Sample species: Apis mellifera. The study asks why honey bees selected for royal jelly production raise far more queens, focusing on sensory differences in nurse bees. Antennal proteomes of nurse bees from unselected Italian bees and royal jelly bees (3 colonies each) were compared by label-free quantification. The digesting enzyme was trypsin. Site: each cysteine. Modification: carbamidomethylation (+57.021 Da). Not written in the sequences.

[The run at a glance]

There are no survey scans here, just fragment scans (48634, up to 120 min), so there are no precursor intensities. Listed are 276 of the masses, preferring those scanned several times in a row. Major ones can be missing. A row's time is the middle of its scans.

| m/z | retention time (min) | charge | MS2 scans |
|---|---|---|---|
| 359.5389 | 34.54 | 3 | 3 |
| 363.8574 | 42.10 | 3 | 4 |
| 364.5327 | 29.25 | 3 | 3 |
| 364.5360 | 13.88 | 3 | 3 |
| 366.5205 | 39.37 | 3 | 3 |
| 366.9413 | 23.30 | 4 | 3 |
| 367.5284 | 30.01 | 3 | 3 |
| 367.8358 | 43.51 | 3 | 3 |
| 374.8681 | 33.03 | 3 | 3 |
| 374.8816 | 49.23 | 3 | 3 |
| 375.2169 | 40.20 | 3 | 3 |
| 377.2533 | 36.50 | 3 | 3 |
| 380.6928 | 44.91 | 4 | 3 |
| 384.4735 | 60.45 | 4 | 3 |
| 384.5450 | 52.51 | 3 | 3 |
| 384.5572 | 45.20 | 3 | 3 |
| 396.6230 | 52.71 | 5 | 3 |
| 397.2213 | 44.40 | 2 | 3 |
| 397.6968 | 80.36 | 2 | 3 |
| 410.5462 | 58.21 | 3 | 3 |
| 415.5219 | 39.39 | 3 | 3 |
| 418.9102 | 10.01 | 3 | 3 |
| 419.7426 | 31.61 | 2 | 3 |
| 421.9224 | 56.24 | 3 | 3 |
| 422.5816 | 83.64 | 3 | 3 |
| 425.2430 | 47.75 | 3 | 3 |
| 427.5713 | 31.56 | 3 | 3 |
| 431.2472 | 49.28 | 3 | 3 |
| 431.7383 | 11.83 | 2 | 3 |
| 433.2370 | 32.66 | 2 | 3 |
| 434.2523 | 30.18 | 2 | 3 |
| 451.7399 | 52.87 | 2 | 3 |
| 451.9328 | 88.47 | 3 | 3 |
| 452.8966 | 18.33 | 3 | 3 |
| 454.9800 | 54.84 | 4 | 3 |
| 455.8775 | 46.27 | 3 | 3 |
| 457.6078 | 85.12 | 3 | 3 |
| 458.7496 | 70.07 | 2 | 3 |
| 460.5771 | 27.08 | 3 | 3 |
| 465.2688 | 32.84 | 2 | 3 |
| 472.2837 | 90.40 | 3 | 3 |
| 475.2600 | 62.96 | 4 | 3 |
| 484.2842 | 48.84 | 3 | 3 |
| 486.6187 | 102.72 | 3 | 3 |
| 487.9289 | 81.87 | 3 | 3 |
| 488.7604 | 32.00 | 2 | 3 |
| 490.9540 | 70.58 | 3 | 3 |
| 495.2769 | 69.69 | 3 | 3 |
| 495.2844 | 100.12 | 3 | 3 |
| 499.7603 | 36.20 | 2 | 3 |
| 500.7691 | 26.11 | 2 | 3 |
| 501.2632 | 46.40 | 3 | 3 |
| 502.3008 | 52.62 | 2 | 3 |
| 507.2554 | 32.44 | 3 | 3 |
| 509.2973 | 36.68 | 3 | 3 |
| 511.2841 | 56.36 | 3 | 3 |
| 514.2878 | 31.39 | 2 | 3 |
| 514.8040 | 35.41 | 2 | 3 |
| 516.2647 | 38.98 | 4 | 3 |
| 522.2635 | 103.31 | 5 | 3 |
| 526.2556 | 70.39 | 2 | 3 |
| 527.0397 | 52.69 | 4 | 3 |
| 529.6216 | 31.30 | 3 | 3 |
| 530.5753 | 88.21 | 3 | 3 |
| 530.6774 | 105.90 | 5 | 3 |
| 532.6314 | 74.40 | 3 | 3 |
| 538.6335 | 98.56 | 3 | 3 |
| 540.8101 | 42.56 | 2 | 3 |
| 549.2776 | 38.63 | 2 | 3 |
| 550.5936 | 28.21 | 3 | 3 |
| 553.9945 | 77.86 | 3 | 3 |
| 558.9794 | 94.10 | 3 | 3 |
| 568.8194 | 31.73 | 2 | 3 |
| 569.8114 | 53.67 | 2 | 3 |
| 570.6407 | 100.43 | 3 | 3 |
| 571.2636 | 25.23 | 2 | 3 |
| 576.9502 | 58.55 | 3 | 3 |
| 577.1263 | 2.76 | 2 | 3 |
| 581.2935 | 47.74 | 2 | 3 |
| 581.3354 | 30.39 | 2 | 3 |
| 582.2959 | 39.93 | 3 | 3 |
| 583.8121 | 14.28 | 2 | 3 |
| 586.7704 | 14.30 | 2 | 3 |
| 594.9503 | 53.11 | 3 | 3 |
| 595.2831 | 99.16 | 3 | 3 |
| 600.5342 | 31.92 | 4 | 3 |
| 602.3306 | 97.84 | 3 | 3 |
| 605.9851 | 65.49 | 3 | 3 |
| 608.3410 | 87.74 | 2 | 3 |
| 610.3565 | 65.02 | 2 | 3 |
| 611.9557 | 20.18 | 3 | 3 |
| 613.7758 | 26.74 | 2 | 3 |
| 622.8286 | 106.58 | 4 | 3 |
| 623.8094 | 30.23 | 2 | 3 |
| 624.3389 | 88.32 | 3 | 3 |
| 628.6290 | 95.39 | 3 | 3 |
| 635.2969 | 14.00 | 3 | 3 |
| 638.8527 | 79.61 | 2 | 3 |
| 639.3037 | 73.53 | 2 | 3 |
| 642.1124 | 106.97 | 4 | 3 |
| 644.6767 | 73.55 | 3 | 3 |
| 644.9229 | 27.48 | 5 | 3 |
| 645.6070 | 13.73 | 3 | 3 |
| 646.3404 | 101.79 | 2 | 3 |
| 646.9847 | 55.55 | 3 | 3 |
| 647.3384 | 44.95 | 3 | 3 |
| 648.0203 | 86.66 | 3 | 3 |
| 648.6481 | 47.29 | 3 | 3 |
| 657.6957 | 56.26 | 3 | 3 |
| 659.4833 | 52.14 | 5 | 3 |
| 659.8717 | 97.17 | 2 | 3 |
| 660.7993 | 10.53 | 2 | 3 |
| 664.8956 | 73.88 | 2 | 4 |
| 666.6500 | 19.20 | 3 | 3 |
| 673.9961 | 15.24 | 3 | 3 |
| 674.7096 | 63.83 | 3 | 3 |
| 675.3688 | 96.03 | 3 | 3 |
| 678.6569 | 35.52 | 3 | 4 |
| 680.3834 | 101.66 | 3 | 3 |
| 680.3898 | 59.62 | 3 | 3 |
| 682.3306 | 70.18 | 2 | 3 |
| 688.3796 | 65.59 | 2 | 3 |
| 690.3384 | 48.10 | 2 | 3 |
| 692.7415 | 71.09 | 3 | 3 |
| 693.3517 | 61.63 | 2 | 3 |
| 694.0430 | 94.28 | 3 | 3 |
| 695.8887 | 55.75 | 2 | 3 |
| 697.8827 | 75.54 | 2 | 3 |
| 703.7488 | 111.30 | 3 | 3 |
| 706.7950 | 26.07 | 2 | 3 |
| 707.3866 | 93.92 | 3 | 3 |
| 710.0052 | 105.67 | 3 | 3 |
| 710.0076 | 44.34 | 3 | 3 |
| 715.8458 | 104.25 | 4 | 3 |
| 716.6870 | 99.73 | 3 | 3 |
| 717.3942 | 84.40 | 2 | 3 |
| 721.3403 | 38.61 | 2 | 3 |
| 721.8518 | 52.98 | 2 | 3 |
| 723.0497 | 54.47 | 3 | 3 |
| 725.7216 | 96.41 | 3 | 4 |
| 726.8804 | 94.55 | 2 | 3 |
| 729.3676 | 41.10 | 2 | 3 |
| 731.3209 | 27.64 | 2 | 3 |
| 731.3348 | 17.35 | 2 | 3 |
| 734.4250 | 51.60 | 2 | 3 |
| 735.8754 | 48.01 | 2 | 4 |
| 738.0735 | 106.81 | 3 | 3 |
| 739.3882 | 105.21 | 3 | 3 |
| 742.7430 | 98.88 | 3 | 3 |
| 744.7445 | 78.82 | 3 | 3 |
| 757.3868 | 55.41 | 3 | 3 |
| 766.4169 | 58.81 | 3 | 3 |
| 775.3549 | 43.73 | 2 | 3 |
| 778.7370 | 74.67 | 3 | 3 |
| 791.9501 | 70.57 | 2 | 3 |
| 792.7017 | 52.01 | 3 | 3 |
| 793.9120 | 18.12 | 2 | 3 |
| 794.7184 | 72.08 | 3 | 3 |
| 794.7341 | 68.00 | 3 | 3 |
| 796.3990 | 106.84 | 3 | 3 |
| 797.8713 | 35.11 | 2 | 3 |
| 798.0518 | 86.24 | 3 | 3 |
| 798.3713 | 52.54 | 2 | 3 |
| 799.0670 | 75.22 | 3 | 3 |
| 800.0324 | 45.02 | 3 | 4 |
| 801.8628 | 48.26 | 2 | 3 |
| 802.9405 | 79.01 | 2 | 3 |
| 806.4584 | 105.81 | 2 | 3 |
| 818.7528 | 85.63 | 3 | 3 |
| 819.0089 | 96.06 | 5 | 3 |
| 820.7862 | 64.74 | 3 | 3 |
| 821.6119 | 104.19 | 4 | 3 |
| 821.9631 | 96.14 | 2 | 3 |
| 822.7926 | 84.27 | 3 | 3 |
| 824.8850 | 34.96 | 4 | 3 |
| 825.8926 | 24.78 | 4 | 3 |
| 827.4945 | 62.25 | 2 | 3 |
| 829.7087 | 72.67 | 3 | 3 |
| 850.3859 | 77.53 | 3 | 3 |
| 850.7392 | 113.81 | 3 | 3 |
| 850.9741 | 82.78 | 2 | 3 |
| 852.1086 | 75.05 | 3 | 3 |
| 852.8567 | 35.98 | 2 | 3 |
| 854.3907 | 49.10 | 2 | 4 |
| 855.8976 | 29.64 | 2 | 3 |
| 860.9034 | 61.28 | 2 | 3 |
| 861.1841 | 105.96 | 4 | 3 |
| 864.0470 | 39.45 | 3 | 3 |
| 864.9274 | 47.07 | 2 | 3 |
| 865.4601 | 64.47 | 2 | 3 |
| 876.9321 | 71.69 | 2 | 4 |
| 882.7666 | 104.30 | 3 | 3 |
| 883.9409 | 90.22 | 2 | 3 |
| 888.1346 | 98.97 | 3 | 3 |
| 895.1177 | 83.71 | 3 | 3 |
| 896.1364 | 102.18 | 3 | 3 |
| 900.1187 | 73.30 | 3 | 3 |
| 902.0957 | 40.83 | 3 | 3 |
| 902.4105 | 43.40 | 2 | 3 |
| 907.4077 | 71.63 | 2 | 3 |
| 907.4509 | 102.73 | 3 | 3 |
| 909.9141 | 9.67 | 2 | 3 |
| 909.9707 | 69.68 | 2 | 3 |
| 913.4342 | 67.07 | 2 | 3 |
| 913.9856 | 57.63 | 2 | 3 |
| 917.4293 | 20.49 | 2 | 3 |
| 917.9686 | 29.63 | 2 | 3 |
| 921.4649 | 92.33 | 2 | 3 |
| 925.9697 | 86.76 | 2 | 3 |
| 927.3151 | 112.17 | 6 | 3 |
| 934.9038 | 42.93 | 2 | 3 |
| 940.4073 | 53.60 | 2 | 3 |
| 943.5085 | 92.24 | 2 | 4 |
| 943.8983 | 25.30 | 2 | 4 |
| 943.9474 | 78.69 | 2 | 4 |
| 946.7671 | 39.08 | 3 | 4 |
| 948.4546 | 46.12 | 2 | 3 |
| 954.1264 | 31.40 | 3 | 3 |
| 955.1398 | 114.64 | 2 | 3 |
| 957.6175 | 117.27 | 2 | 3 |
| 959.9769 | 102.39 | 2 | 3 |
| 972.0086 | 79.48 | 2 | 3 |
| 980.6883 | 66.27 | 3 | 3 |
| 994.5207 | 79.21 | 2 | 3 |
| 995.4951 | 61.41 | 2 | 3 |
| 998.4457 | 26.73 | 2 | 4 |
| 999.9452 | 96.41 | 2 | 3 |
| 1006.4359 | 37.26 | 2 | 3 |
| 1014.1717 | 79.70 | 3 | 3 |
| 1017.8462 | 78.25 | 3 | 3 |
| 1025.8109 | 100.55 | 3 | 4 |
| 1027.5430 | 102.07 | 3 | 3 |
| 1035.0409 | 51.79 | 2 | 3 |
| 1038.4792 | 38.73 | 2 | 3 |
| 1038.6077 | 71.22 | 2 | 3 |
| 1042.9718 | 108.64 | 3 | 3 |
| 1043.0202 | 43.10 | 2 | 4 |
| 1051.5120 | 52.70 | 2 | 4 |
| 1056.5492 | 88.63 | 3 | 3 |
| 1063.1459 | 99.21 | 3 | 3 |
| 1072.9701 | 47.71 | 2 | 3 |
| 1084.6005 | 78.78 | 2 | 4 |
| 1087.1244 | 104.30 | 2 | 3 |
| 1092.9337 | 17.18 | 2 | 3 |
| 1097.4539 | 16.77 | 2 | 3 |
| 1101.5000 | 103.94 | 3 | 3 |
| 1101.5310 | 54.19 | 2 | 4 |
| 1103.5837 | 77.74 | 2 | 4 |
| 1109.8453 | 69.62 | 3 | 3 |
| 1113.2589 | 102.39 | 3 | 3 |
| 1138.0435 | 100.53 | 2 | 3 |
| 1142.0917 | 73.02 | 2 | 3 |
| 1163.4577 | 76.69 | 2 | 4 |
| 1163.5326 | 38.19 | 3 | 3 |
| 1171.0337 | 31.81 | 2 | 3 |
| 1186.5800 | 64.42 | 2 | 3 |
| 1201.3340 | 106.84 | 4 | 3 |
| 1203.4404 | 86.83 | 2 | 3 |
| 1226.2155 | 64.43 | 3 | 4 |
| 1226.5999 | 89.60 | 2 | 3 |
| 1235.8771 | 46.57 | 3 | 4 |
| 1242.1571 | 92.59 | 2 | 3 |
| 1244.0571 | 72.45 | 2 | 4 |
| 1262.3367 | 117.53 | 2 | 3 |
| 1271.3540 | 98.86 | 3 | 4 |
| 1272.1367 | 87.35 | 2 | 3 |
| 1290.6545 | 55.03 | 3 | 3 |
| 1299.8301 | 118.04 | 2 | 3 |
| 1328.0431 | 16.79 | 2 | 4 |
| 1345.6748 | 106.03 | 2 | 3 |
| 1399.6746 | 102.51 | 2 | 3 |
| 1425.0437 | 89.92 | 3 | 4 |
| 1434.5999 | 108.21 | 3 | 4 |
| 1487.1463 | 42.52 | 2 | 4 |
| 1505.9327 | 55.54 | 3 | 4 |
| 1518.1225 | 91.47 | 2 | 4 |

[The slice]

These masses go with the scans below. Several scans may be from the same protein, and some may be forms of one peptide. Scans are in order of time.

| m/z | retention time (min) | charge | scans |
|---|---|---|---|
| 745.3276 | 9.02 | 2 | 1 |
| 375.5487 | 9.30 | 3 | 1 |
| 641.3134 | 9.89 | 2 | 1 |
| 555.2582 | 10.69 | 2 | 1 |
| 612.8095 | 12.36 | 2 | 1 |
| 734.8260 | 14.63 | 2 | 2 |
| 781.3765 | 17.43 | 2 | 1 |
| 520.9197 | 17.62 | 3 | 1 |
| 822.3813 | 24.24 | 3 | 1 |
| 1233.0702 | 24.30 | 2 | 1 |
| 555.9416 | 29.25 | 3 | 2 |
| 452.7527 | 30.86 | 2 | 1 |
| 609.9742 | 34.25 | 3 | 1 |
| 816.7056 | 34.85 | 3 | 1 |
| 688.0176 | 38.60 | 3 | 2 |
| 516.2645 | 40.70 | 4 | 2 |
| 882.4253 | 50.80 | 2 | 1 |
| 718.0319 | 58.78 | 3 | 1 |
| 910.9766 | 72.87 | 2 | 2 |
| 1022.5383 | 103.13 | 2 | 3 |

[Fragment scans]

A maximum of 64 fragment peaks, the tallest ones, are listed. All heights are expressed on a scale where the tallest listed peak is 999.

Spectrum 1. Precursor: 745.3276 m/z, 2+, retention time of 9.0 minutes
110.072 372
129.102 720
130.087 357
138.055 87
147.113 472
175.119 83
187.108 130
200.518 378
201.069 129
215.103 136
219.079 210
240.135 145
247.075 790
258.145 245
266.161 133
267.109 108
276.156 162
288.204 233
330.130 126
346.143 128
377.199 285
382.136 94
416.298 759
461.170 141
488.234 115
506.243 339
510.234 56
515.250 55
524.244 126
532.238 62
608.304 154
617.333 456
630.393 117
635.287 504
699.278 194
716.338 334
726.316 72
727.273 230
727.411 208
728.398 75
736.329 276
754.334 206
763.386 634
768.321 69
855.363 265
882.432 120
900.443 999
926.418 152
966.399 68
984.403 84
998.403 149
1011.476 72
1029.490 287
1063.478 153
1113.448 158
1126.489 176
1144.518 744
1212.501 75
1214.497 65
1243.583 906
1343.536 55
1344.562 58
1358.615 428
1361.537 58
Peptide call: MDVDEHKEETEK (99%)
Protein: Myoneurin isoform X2 (552675, A0A7M7R9A3)
Peak labels:
  147.113 y1
  276.156 y2
  377.199 y3
  506.243 y4
  635.287 y5
  763.386 y6
  900.443 y7
  1029.490 y8
  515.250 y8 2+
  1144.518 y9
  1243.583 y10
  1358.615 y11
  247.075 b2
  346.143 b3
  461.170 b4
  727.273 b6
  855.363 b7
  984.403 b8
  1113.448 b9
  1214.497 b10
  1343.536 b11
  129.102 y1-H2O
  130.087 y1-NH3
  258.145 y2-H2O
  488.234 y4-H2O
  882.432 y7-H2O
  1011.476 y8-H2O
  1126.489 y9-H2O
  966.399 b8-H2O
  219.079 a2
  699.278 a6
  736.329 parent-H2O 2+
  187.108 int DV-CO
  215.103 int DV
  266.161 int HK
  267.109 int EH
  330.130 int DVD
  382.136 int DEH
  510.234 int DEHK
  524.244 int EHKE
  110.072 immonium H

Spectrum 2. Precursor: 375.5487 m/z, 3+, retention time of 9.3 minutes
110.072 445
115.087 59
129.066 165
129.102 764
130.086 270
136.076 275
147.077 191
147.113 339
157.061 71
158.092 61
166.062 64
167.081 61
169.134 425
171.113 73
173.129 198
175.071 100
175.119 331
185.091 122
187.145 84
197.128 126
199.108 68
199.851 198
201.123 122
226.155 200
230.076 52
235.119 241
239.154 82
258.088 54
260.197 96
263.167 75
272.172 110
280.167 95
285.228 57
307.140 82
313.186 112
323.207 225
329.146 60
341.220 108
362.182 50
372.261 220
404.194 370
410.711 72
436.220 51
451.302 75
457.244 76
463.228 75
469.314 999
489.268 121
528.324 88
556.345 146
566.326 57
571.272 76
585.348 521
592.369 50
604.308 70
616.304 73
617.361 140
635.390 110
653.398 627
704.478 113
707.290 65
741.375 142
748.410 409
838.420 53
Peptide call: SSTPVPSPPKK (99%)
Protein: Myoneurin isoform X2 (552675, A0A7M7R9A3)
Peak labels:
  147.113 y1
  372.261 y3
  469.314 y4
  556.345 y5
  653.398 y6
  175.071 b2
  129.102 y1-H2O
  130.086 y1-NH3
  451.302 y4-H2O
  635.390 y6-H2O
  157.061 b2-H2O
  147.077 a2
  323.207 int PPK

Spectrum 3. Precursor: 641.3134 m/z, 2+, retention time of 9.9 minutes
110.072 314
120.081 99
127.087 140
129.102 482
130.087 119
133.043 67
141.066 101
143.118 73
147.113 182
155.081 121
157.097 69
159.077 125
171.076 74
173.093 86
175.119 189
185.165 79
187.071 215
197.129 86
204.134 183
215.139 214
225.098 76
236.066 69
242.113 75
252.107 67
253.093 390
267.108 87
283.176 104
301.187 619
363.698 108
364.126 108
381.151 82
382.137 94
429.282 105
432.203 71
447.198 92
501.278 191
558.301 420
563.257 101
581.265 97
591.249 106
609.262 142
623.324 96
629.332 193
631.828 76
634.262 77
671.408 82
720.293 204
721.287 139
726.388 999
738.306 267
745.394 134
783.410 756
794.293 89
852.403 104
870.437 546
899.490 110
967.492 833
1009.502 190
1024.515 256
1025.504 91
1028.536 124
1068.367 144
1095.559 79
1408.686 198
Peptide call: EGGALSMTEMKK (20%); else DHETLSTHNVK as its M+1 isotope (5%)
More than one peptide fits the precursor and some of the fragments.
Protein: Glutamate receptor ionotropic, kainate 2 isoform X4 (LOC411050, A0A7M7IFV0), if the peptide is right
Peak labels (first sequence):
  147.113 y1
  967.492 y8
  1095.559 y10
  187.071 b2
  129.102 y1-H2O
  130.087 y1-NH3
  159.077 a2

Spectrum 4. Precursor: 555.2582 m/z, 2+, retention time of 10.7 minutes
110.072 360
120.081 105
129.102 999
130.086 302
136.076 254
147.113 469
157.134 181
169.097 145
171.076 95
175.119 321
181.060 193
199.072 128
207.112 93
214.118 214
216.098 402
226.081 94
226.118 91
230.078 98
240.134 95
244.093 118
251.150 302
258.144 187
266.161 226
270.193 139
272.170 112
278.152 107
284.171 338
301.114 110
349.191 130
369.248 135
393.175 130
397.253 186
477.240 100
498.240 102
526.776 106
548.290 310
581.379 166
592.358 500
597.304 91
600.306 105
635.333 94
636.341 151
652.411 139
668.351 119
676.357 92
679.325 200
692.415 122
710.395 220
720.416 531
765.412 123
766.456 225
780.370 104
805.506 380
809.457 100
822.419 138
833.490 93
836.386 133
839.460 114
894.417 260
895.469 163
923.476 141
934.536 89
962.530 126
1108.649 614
Peptide call: SQNTMAQAMK (99%)
Protein: Charged multivesicular body protein 2a (552786, A0A7M7R9N2)
Peak labels:
  147.113 y1
  278.152 y2
  349.191 y3
  477.240 y4
  548.290 y5
  679.325 y6
  780.370 y7
  894.417 y8
  216.098 b2
  129.102 y1-H2O
  130.086 y1-NH3
  199.072 b2-NH3
Likely co-fragmented peptide: VNENAAIIHK (2+, m/z 554.81): b2 214.118, y2 284.171, y3 397.253, y5 581.379, y6 652.411, y7 766.456

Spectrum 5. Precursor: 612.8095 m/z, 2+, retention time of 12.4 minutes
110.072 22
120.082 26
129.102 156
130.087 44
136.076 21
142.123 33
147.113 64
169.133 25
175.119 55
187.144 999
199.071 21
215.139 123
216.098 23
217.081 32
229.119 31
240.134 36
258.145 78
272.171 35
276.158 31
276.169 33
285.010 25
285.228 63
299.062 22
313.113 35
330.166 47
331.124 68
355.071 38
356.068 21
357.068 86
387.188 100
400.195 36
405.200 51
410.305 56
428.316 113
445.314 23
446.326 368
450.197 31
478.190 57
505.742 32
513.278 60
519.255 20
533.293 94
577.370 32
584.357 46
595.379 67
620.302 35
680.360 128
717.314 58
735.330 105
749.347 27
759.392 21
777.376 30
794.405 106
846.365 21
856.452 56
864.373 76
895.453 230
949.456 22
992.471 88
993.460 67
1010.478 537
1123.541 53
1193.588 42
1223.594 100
Peptide call: TLDTNFKEEK (99%)
Protein: Myoneurin isoform X2 (552675, A0A7M7R9A3)
Peak labels:
  147.113 y1
  276.158 y2
  405.200 y3
  533.293 y4
  680.360 y5
  794.405 y6
  895.453 y7
  1010.478 y8
  505.742 y8 2+
  215.139 b2
  330.166 b3
  949.456 b8
  129.102 y1-H2O
  130.087 y1-NH3
  258.145 y2-H2O
  387.188 y3-H2O
  777.376 y6-NH3
  992.471 y8-H2O
  993.460 y8-NH3
  187.144 a2
  199.071 int DT-H2O
  216.098 int TN
  217.081 int DT
  229.119 int LD
  276.169 int FK
  313.113 int DTN-H2O
  331.124 int DTN
  478.190 int DTNF
  519.255 int NFKE
  120.082 immonium F

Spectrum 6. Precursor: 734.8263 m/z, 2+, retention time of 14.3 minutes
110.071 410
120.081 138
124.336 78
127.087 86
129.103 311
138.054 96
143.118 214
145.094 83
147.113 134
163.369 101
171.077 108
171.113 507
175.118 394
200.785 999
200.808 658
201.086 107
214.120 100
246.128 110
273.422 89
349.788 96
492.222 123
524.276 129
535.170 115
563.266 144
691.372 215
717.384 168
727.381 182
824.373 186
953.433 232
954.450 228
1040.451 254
Peptide call: VAEESENFAEESK (99%)
Protein: Myoneurin isoform X2 (552675, A0A7M7R9A3)
Peak labels:
  147.113 y1
  563.266 y5
  824.373 y7
  1040.451 y9
  171.113 b2
  129.103 y1-H2O
  143.118 a2
  120.081 immonium F

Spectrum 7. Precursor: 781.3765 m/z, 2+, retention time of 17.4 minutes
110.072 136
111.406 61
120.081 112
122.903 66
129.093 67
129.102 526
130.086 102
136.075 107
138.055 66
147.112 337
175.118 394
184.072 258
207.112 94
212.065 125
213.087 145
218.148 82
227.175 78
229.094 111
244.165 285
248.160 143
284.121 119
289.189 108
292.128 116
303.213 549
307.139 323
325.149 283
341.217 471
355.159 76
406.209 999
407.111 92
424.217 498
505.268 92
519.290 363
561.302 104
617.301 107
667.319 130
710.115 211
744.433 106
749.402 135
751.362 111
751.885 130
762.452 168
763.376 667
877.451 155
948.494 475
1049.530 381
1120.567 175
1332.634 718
Peptide call: NNPDATAQMLSDKR as its M+1 isotope (99%)
Protein: Stress-induced-phosphoprotein 1 (102656934, A0A7M7GZZ4)
Peak labels:
  175.118 y1
  303.213 y2
  505.268 y4
  749.402 y6
  877.451 y7
  948.494 y8
  1049.530 y9
  1120.567 y10
  1332.634 y12
  229.094 b2
  212.065 b2-NH3
  284.121 int PDA

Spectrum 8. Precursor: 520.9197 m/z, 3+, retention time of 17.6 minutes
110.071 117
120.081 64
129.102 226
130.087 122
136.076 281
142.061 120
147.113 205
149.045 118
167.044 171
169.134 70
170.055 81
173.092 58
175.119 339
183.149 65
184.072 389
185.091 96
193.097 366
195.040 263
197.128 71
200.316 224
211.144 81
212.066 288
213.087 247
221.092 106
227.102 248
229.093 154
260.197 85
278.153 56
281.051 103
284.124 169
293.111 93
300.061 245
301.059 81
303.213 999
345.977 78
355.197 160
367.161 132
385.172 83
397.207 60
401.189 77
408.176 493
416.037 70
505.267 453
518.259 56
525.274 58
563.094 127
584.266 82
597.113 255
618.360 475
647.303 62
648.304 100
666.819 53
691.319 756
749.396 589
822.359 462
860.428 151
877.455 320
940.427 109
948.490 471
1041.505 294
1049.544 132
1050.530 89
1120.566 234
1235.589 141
Peptide call: NNPDATAQMLSDKR (99%)
Protein: Stress-induced-phosphoprotein 1 (102656934, A0A7M7GZZ4)
Peak labels:
  175.119 y1
  303.213 y2
  505.267 y4
  618.360 y5
  749.396 y6
  877.455 y7
  948.490 y8
  1049.544 y9
  525.274 y9 2+
  1120.566 y10
  1235.589 y11
  229.093 b2
  860.428 y7-NH3
  212.066 b2-NH3
  284.124 int PDA
  385.172 int PDAT
  584.266 int PDATAQ

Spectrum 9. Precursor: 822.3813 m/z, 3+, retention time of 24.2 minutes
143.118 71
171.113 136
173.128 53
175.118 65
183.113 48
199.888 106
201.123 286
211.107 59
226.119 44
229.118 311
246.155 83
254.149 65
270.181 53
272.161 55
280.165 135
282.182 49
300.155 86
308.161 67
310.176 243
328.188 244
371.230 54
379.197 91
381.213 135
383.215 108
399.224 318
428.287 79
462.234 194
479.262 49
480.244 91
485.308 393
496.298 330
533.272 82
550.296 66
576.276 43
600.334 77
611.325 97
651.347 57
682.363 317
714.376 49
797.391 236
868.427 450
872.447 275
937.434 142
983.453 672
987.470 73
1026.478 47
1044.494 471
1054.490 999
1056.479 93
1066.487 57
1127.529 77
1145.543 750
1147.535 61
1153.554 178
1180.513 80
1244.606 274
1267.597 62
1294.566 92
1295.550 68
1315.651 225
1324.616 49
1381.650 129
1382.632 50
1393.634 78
Peptide call: QPVATATGNDEGGNVADADADLHAR (99%)
Protein: Charged multivesicular body protein 2a (552786, A0A7M7R9N2)
Peak labels:
  175.118 y1
  246.155 y2
  383.215 y3
  496.298 y4
  611.325 y5
  682.363 y6
  797.391 y7
  868.427 y8
  983.453 y9
  1054.490 y10
  1153.554 y11
  1267.597 y12
  1324.616 y13
  1381.650 y14
  226.119 b2
  308.161 b3-NH3
  379.197 b4-NH3
  479.262 b5-H2O
  480.244 b5-NH3
  550.296 b6-H2O
  651.347 b7-H2O
  937.434 b10-H2O
  1066.487 b11-H2O
  1180.513 b13-H2O
  1294.566 b14-H2O
  1295.550 b14-NH3
  1393.634 b15-H2O
  143.118 int VA-CO
  171.113 int VA
  254.149 int VAT-H2O
  272.161 int VAT
  300.155 int ADL
Likely co-fragmented peptide: EVVAVTGDGTNDGPALK (2+, m/z 821.92): b2 229.118, b3 328.188, b4 399.224, y4 428.287, y5 485.308, y6 600.334, y7 714.376, y9 872.447, y10 987.470, y11 1044.494, y12 1145.543, y13 1244.606, y14 1315.651

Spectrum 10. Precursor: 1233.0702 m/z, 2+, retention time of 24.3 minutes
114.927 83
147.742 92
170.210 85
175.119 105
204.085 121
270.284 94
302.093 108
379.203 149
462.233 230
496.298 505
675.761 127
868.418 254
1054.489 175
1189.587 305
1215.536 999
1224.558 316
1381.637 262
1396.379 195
The same neutral mass as scan 9, at another charge and at about the same time. The peaks in common include scan 9's y1, y4, y8, y10 and y14.
Peptide call: QPVATATGNDEGGNVADADADLHAR (60%)
Protein: Charged multivesicular body protein 2a (552786, A0A7M7R9N2), if the peptide is right
Peak labels:
  175.119 y1
  496.298 y4
  868.418 y8
  1054.489 y10
  1381.637 y14
  1224.558 parent-NH3 2+

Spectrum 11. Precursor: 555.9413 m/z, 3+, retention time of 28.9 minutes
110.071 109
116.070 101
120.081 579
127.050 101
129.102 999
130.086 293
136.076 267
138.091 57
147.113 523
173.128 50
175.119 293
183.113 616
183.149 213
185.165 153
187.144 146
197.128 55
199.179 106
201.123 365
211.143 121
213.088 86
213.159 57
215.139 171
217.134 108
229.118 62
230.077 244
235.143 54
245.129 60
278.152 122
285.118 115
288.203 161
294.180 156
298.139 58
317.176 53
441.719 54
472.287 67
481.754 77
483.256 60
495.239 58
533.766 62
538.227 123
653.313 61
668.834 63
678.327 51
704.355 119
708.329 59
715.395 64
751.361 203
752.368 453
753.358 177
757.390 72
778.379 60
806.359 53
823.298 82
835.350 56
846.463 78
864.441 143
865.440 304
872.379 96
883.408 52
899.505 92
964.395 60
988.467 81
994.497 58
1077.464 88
Peptide call: GNSALEEGRYEEAIK (90%)
Protein: Stress-induced-phosphoprotein 1 (102656934, A0A7M7GZZ4)
Peak labels:
  147.113 y1
  752.368 y6
  483.256 y8 2+
  668.834 y11 2+
  704.355 y12 2+
  129.102 y1-H2O
  130.086 y1-NH3
  751.361 b14-H2O 2+
  136.076 immonium Y

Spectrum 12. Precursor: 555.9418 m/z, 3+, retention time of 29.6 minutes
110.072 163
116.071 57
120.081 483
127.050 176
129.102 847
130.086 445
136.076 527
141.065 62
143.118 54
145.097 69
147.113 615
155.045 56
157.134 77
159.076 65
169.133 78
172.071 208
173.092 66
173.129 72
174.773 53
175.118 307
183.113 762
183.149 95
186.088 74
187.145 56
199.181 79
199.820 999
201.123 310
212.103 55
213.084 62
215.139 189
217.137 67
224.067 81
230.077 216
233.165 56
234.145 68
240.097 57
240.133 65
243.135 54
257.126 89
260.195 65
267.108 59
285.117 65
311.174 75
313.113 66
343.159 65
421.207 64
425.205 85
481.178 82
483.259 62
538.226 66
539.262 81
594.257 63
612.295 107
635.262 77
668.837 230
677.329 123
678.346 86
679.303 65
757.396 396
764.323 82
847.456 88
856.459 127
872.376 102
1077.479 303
The same precursor as scan 11. The peaks in common include scan 11's y1, y8 2+ and y11 2+.
Peptide call: GNSALEEGRYEEAIK (99%)
Protein: Stress-induced-phosphoprotein 1 (102656934, A0A7M7GZZ4)
Peak labels:
  147.113 y1
  260.195 y2
  483.259 y8 2+
  612.295 y10 2+
  668.837 y11 2+
  172.071 b2
  1077.479 b10
  129.102 y1-H2O
  130.086 y1-NH3
  155.045 b2-NH3
  313.113 b4-NH3
  136.076 immonium Y

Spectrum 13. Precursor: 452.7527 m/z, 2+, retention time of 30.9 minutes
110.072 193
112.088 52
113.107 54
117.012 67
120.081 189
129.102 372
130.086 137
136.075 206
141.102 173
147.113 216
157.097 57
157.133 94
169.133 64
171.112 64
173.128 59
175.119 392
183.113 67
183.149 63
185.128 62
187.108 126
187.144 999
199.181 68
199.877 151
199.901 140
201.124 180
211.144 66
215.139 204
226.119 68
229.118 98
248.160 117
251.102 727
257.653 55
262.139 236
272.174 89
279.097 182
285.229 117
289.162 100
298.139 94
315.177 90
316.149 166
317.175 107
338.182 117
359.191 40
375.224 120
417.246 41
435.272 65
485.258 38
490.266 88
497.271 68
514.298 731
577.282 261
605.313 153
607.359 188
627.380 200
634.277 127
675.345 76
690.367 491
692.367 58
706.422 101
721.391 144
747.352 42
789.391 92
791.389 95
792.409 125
Peptide call: TLLSDIDK (98%)
Protein: Stress-induced-phosphoprotein 1 (102656934, A0A7M7GZZ4)
Peak labels:
  147.113 y1
  262.139 y2
  375.224 y3
  577.282 y5
  690.367 y6
  215.139 b2
  129.102 y1-H2O
  130.086 y1-NH3
  187.144 a2
  298.139 int LSD-H2O
  316.149 int LSD

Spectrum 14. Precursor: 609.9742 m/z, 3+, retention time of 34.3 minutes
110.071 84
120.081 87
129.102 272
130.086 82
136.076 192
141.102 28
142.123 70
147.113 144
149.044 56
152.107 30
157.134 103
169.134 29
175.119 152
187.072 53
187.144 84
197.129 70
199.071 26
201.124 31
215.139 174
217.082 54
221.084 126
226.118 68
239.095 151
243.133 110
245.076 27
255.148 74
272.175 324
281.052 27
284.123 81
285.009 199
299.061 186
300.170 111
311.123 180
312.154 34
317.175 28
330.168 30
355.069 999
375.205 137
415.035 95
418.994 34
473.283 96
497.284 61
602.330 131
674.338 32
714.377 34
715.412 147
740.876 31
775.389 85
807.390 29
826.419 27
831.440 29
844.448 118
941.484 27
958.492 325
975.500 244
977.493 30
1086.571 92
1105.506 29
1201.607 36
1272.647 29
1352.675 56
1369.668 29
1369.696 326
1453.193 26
Peptide call: LTDEPADKNEIENAIR (99%)
Protein: Glutamate decarboxylase 1 (408509, A0A7M7GQN8)
Peak labels:
  175.119 y1
  473.283 y4
  602.330 y5
  715.412 y6
  844.448 y7
  958.492 y8
  1086.571 y9
  1201.607 y10
  1272.647 y11
  1369.696 y12
  807.390 y14 2+
  215.139 b2
  330.168 b3
  941.484 y8-NH3
  1352.675 y12-NH3
  740.876 y13-H2O 2+
  197.129 b2-H2O
  312.154 b3-H2O
  187.144 a2
  284.123 int PAD

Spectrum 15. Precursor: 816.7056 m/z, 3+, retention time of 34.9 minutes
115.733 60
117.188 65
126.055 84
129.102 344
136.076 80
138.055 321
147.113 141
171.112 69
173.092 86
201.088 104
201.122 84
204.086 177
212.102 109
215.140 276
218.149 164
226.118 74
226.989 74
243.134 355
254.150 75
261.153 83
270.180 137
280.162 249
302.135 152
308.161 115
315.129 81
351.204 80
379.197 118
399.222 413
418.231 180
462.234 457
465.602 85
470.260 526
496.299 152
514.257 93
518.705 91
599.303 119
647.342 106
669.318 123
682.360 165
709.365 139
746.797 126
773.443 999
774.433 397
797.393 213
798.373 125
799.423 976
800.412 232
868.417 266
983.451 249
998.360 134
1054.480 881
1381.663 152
Compared with scan 9, this peptide measures about 17.03 Da lighter. Shared peaks include that scan's y4, y6, y7, y8, y9, y10 and y14.
Peptide call: (pyro)-QPVATATGNDEGGNVADADADLHAR (90%)
Protein: Charged multivesicular body protein 2a (552786, A0A7M7R9N2)
Peak labels:
  496.299 y4
  682.360 y6
  797.393 y7
  868.417 y8
  983.451 y9
  1054.480 y10
  1381.663 y14
  308.161 b3
  379.197 b4
  709.365 b8
  462.234 b5-H2O
  280.162 a3
  351.204 a4

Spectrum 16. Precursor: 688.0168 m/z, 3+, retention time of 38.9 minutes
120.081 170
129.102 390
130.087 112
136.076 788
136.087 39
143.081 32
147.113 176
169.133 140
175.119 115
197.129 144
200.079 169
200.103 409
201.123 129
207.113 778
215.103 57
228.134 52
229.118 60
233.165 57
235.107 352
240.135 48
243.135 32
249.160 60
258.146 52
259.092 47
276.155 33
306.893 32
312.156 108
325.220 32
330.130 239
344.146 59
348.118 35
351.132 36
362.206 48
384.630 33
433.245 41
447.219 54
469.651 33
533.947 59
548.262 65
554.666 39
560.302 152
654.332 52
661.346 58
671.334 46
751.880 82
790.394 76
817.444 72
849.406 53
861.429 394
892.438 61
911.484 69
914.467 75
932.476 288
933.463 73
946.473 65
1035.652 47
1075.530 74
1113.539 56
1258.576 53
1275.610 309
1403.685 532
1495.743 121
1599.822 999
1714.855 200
Peptide call: AYIDPVKAEEEKELGNEK (99%)
Protein: Stress-induced-phosphoprotein 1 (102656934, A0A7M7GZZ4)
Peak labels:
  147.113 y1
  276.155 y2
  447.219 y4
  560.302 y5
  817.444 y7
  946.473 y8
  1075.530 y9
  1275.610 y11
  1403.685 y12
  1599.822 y14
  1714.855 y15
  914.467 y16 2+
  235.107 b2
  751.880 b13 2+
  129.102 y1-H2O
  130.087 y1-NH3
  258.146 y2-H2O
  671.334 y6-H2O
  1258.576 y11-NH3
  849.406 y15-NH3 2+
  207.113 a2
  169.133 int PV-CO
  197.129 int PV
  201.123 int ID-CO
  229.118 int ID
  243.135 int EL
  259.092 int EE
  312.156 int DPV
  330.130 int AEE
  136.076 immonium Y

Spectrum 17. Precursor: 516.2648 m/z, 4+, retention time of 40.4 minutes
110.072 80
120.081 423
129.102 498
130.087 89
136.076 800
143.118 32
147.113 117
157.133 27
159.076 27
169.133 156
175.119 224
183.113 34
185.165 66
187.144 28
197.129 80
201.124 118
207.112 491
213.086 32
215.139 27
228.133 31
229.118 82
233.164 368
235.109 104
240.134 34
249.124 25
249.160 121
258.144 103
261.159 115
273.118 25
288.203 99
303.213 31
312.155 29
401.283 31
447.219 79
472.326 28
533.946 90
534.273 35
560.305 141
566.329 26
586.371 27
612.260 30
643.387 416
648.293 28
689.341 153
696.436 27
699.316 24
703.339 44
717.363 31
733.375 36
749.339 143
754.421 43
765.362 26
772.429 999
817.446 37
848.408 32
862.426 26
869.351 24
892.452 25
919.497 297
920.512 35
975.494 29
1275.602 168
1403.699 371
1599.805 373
Same neutral mass as scan 16, in a different charge state. Recurring here: scan 16's b2, y1, y4, y5, y7, y11, y12 and y14.
Peptide call: AYIDPVKAEEEKELGNEK (99%)
Protein: Stress-induced-phosphoprotein 1 (102656934, A0A7M7GZZ4)
Peak labels:
  147.113 y1
  447.219 y4
  560.305 y5
  689.341 y6
  817.446 y7
  1275.602 y11
  1403.699 y12
  1599.805 y14
  533.946 y14 3+
  235.109 b2
  129.102 y1-H2O
  130.087 y1-NH3
  258.144 y2-H2O
  207.112 a2
  312.155 int DPV
  136.076 immonium Y

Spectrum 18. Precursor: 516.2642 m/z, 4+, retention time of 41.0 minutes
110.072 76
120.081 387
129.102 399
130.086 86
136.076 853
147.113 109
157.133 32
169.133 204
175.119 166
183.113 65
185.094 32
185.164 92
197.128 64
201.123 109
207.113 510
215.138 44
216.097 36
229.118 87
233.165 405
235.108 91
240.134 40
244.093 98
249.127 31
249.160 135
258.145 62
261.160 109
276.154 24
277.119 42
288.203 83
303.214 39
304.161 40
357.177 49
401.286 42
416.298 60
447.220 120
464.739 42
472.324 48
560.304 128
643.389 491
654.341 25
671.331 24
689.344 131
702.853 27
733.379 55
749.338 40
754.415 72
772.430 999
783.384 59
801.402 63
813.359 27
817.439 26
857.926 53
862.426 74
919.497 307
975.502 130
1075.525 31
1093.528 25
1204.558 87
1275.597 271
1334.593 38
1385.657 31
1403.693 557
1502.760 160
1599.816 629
The same neutral mass as scan 16, at another charge, but 2 min later. The peaks in common include that scan's y2, y4, y5, y7, y9, y11, y12 and y14.
Peptide call: AYIDPVKAEEEKELGNEK (99%)
Protein: Stress-induced-phosphoprotein 1 (102656934, A0A7M7GZZ4)
Peak labels:
  147.113 y1
  276.154 y2
  447.220 y4
  560.304 y5
  689.344 y6
  817.439 y7
  1075.525 y9
  1204.558 y10
  1275.597 y11
  1403.693 y12
  1599.816 y14
  857.926 y15 2+
  235.108 b2
  129.102 y1-H2O
  130.086 y1-NH3
  258.145 y2-H2O
  671.331 y6-H2O
  464.739 y8-H2O 2+
  207.113 a2
  169.133 int PV-CO
  197.128 int PV
  201.123 int ID-CO
  216.097 int NE-CO
  229.118 int ID
  244.093 int NE
  654.341 int PVKAEE
  136.076 immonium Y
Likely co-fragmented peptide: IVNEILEDSDLRK (3+, m/z 515.28): y2 303.214, y3 416.298, y6 733.379, y7 862.426, y8 975.502

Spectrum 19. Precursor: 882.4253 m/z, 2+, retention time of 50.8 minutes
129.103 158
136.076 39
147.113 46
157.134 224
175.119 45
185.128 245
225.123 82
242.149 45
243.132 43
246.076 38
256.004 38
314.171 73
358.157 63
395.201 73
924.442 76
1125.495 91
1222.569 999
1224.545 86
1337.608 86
Peptide call: ALELDPSNSEALEGYR (99%)
Protein: Stress-induced-phosphoprotein 1 (102656934, A0A7M7GZZ4)
Peak labels:
  175.119 y1
  395.201 y3
  924.442 y8
  1222.569 y11
  1337.608 y12
  185.128 b2
  314.171 b3
  157.134 a2
  225.123 int LE-H2O
  243.132 int LE
  136.076 immonium Y

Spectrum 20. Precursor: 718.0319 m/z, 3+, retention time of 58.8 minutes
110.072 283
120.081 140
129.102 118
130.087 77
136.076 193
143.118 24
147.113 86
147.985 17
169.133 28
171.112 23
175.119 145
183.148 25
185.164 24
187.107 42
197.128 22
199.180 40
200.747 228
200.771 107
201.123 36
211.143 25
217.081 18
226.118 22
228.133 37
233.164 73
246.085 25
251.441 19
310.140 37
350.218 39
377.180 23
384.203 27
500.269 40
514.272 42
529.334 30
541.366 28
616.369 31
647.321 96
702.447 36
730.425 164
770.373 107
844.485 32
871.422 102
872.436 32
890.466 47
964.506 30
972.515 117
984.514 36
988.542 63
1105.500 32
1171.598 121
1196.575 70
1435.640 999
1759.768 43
Peptide call: IVHFFNTPPDLTEETVHR (90%)
Protein: Heterogeneous nuclear ribonucleoprotein L isoform X1 (LOC410674, A0A7M7H0L0)
Peak labels:
  175.119 y1
  770.373 y6
  871.422 y7
  984.514 y8
  1196.575 y10
  647.321 y11 2+
  350.218 b3
  377.180 y6-NH3 2+
  185.164 a2
  310.140 int PPD
  384.203 int VHF
  110.072 immonium H
  120.081 immonium F

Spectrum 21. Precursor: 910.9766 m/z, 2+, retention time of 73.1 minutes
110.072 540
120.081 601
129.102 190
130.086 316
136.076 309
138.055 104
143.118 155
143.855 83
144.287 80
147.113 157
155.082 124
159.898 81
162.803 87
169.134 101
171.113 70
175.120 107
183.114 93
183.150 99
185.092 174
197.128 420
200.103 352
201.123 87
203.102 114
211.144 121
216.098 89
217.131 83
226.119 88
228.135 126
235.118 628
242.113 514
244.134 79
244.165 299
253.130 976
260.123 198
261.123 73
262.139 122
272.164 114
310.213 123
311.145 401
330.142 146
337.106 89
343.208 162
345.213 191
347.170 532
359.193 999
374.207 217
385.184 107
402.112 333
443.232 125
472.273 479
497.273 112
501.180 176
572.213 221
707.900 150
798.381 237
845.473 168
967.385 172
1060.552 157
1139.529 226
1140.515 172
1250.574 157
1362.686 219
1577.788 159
Peptide call: QAFLSDVTNPYILPDK (99%)
Protein: Heterogeneous nuclear ribonucleoprotein L isoform X1 (LOC410674, A0A7M7H0L0)
Peak labels:
  147.113 y1
  262.139 y2
  359.193 y3
  472.273 y4
  845.473 y7
  1060.552 y9
  200.103 b2
  347.170 b3
  129.102 y1-H2O
  130.086 y1-NH3
  330.142 b3-NH3
  443.232 b4-NH3
  374.207 int PYI
  120.081 immonium F
  136.076 immonium Y

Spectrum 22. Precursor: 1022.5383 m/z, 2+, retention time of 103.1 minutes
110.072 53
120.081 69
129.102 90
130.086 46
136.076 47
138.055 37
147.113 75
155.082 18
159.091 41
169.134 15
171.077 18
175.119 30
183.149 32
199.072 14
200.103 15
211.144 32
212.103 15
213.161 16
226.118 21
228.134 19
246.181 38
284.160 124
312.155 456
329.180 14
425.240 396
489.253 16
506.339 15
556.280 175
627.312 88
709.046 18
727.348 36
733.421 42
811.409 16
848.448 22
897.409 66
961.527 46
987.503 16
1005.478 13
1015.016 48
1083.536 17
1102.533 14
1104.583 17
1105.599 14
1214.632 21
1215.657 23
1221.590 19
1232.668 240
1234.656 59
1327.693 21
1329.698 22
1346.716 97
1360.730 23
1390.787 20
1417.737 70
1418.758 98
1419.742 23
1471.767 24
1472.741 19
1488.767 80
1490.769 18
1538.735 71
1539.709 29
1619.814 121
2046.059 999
Peptide call: AQ(-nh3)LLM(ox)AANPFNRPDLFVK (25%)
Protein: Stress-induced-phosphoprotein 1 (102656934, A0A7M7GZZ4), if the peptide is right
Peak labels:
  147.113 y1
  246.181 y2
  506.339 y4
  1232.668 y10
  1346.716 y11
  1417.737 y12
  1488.767 y13
  556.280 b5
  627.312 b6
  1538.735 b14
  129.102 y1-H2O
  130.086 y1-NH3
  1215.657 y10-NH3
  1329.698 y11-NH3
  1471.767 y13-NH3
  155.082 a2
  727.348 int PFNRPD
  120.081 immonium F

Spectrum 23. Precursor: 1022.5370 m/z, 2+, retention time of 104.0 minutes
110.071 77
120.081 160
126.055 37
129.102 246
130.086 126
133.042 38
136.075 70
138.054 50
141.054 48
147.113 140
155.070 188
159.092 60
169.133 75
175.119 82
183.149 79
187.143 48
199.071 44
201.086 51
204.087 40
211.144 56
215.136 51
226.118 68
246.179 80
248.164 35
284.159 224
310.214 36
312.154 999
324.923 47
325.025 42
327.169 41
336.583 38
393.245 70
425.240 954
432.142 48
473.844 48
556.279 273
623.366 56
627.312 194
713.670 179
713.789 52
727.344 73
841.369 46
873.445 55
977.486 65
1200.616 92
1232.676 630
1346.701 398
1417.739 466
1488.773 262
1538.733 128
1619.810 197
Peptide call: AQ(-nh3)LLM(ox)AANPFNRPDLFVK (35%)
Protein: Stress-induced-phosphoprotein 1 (102656934, A0A7M7GZZ4), if the peptide is right
Peak labels:
  147.113 y1
  246.179 y2
  393.245 y3
  1232.676 y10
  1346.701 y11
  1417.739 y12
  1488.773 y13
  556.279 b5
  627.312 b6
  1538.733 b14
  129.102 y1-H2O
  130.086 y1-NH3
  727.344 int PFNRPD
  120.081 immonium F

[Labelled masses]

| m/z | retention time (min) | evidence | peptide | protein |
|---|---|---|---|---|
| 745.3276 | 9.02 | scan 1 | MDVDEHKEETEK | Myoneurin isoform X2 (A0A7M7R9A3) |
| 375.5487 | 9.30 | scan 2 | SSTPVPSPPKK | Myoneurin isoform X2 (A0A7M7R9A3) |
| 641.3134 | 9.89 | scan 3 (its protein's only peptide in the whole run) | EGGALSMTEMKK (only a guess) | Glutamate receptor ionotropic, kainate 2 isoform X4 (A0A7M7IFV0), if the peptide is right (rests on one peptide) |
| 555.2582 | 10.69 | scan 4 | SQNTMAQAMK | Charged multivesicular body protein 2a (A0A7M7R9N2) |
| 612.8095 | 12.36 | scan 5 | TLDTNFKEEK | Myoneurin isoform X2 (A0A7M7R9A3) |
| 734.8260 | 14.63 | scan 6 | VAEESENFAEESK | Myoneurin isoform X2 (A0A7M7R9A3) |
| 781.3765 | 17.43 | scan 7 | NNPDATAQMLSDKR as its M+1 isotope | Stress-induced-phosphoprotein 1 (A0A7M7GZZ4) |
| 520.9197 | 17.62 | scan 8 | NNPDATAQMLSDKR | Stress-induced-phosphoprotein 1 (A0A7M7GZZ4) |
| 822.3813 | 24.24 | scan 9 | QPVATATGNDEGGNVADADADLHAR | Charged multivesicular body protein 2a (A0A7M7R9N2) |
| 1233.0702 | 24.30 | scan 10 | QPVATATGNDEGGNVADADADLHAR (uncertain) | Charged multivesicular body protein 2a (A0A7M7R9N2), if the peptide is right |
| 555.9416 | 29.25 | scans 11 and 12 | GNSALEEGRYEEAIK | Stress-induced-phosphoprotein 1 (A0A7M7GZZ4) |
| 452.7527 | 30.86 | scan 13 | TLLSDIDK | Stress-induced-phosphoprotein 1 (A0A7M7GZZ4) |
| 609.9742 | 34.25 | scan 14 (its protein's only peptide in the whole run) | LTDEPADKNEIENAIR | Glutamate decarboxylase 1 (A0A7M7GQN8) (rests on one peptide) |
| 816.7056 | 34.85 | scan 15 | (pyro)-QPVATATGNDEGGNVADADADLHAR | Charged multivesicular body protein 2a (A0A7M7R9N2) |
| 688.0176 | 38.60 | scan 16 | AYIDPVKAEEEKELGNEK | Stress-induced-phosphoprotein 1 (A0A7M7GZZ4) |
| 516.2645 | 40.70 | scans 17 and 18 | AYIDPVKAEEEKELGNEK | Stress-induced-phosphoprotein 1 (A0A7M7GZZ4) |
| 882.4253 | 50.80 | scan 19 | ALELDPSNSEALEGYR | Stress-induced-phosphoprotein 1 (A0A7M7GZZ4) |
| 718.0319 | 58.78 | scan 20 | IVHFFNTPPDLTEETVHR | Heterogeneous nuclear ribonucleoprotein L isoform X1 (A0A7M7H0L0) |
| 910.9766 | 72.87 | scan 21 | QAFLSDVTNPYILPDK | Heterogeneous nuclear ribonucleoprotein L isoform X1 (A0A7M7H0L0) |
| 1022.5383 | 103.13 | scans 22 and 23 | AQ(-nh3)LLM(ox)AANPFNRPDLFVK (only a guess) | Stress-induced-phosphoprotein 1 (A0A7M7GZZ4), if the peptide is right |

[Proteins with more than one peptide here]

- Scans 1, 2, 5 and 6: 4 peptides of Myoneurin isoform X2 (552675, A0A7M7R9A3). These scans cover residues 79-89, 137-148 and 169-191 of its 243 residues.
- Scans 4, 9 and 15: 2 peptides of Charged multivesicular body protein 2a (552786, A0A7M7R9N2). These scans cover residues 95-104 and 196-220 of its 227 residues. Scan 10 may belong here too.
- Scans 7, 8, 11, 12, 13, 16, 17, 18 and 19: 5 peptides of Stress-induced-phosphoprotein 1 (102656934, A0A7M7GZZ4). These scans cover residues 11-25, 159-172, 336-343, 352-369 and 453-468 of its 539 residues. Scans 22 and 23 may belong here too.
- Scans 20 and 21: 2 peptides of Heterogeneous nuclear ribonucleoprotein L isoform X1 (LOC410674, A0A7M7H0L0). These scans cover residues 318-333 and 365-382 of its 479 residues.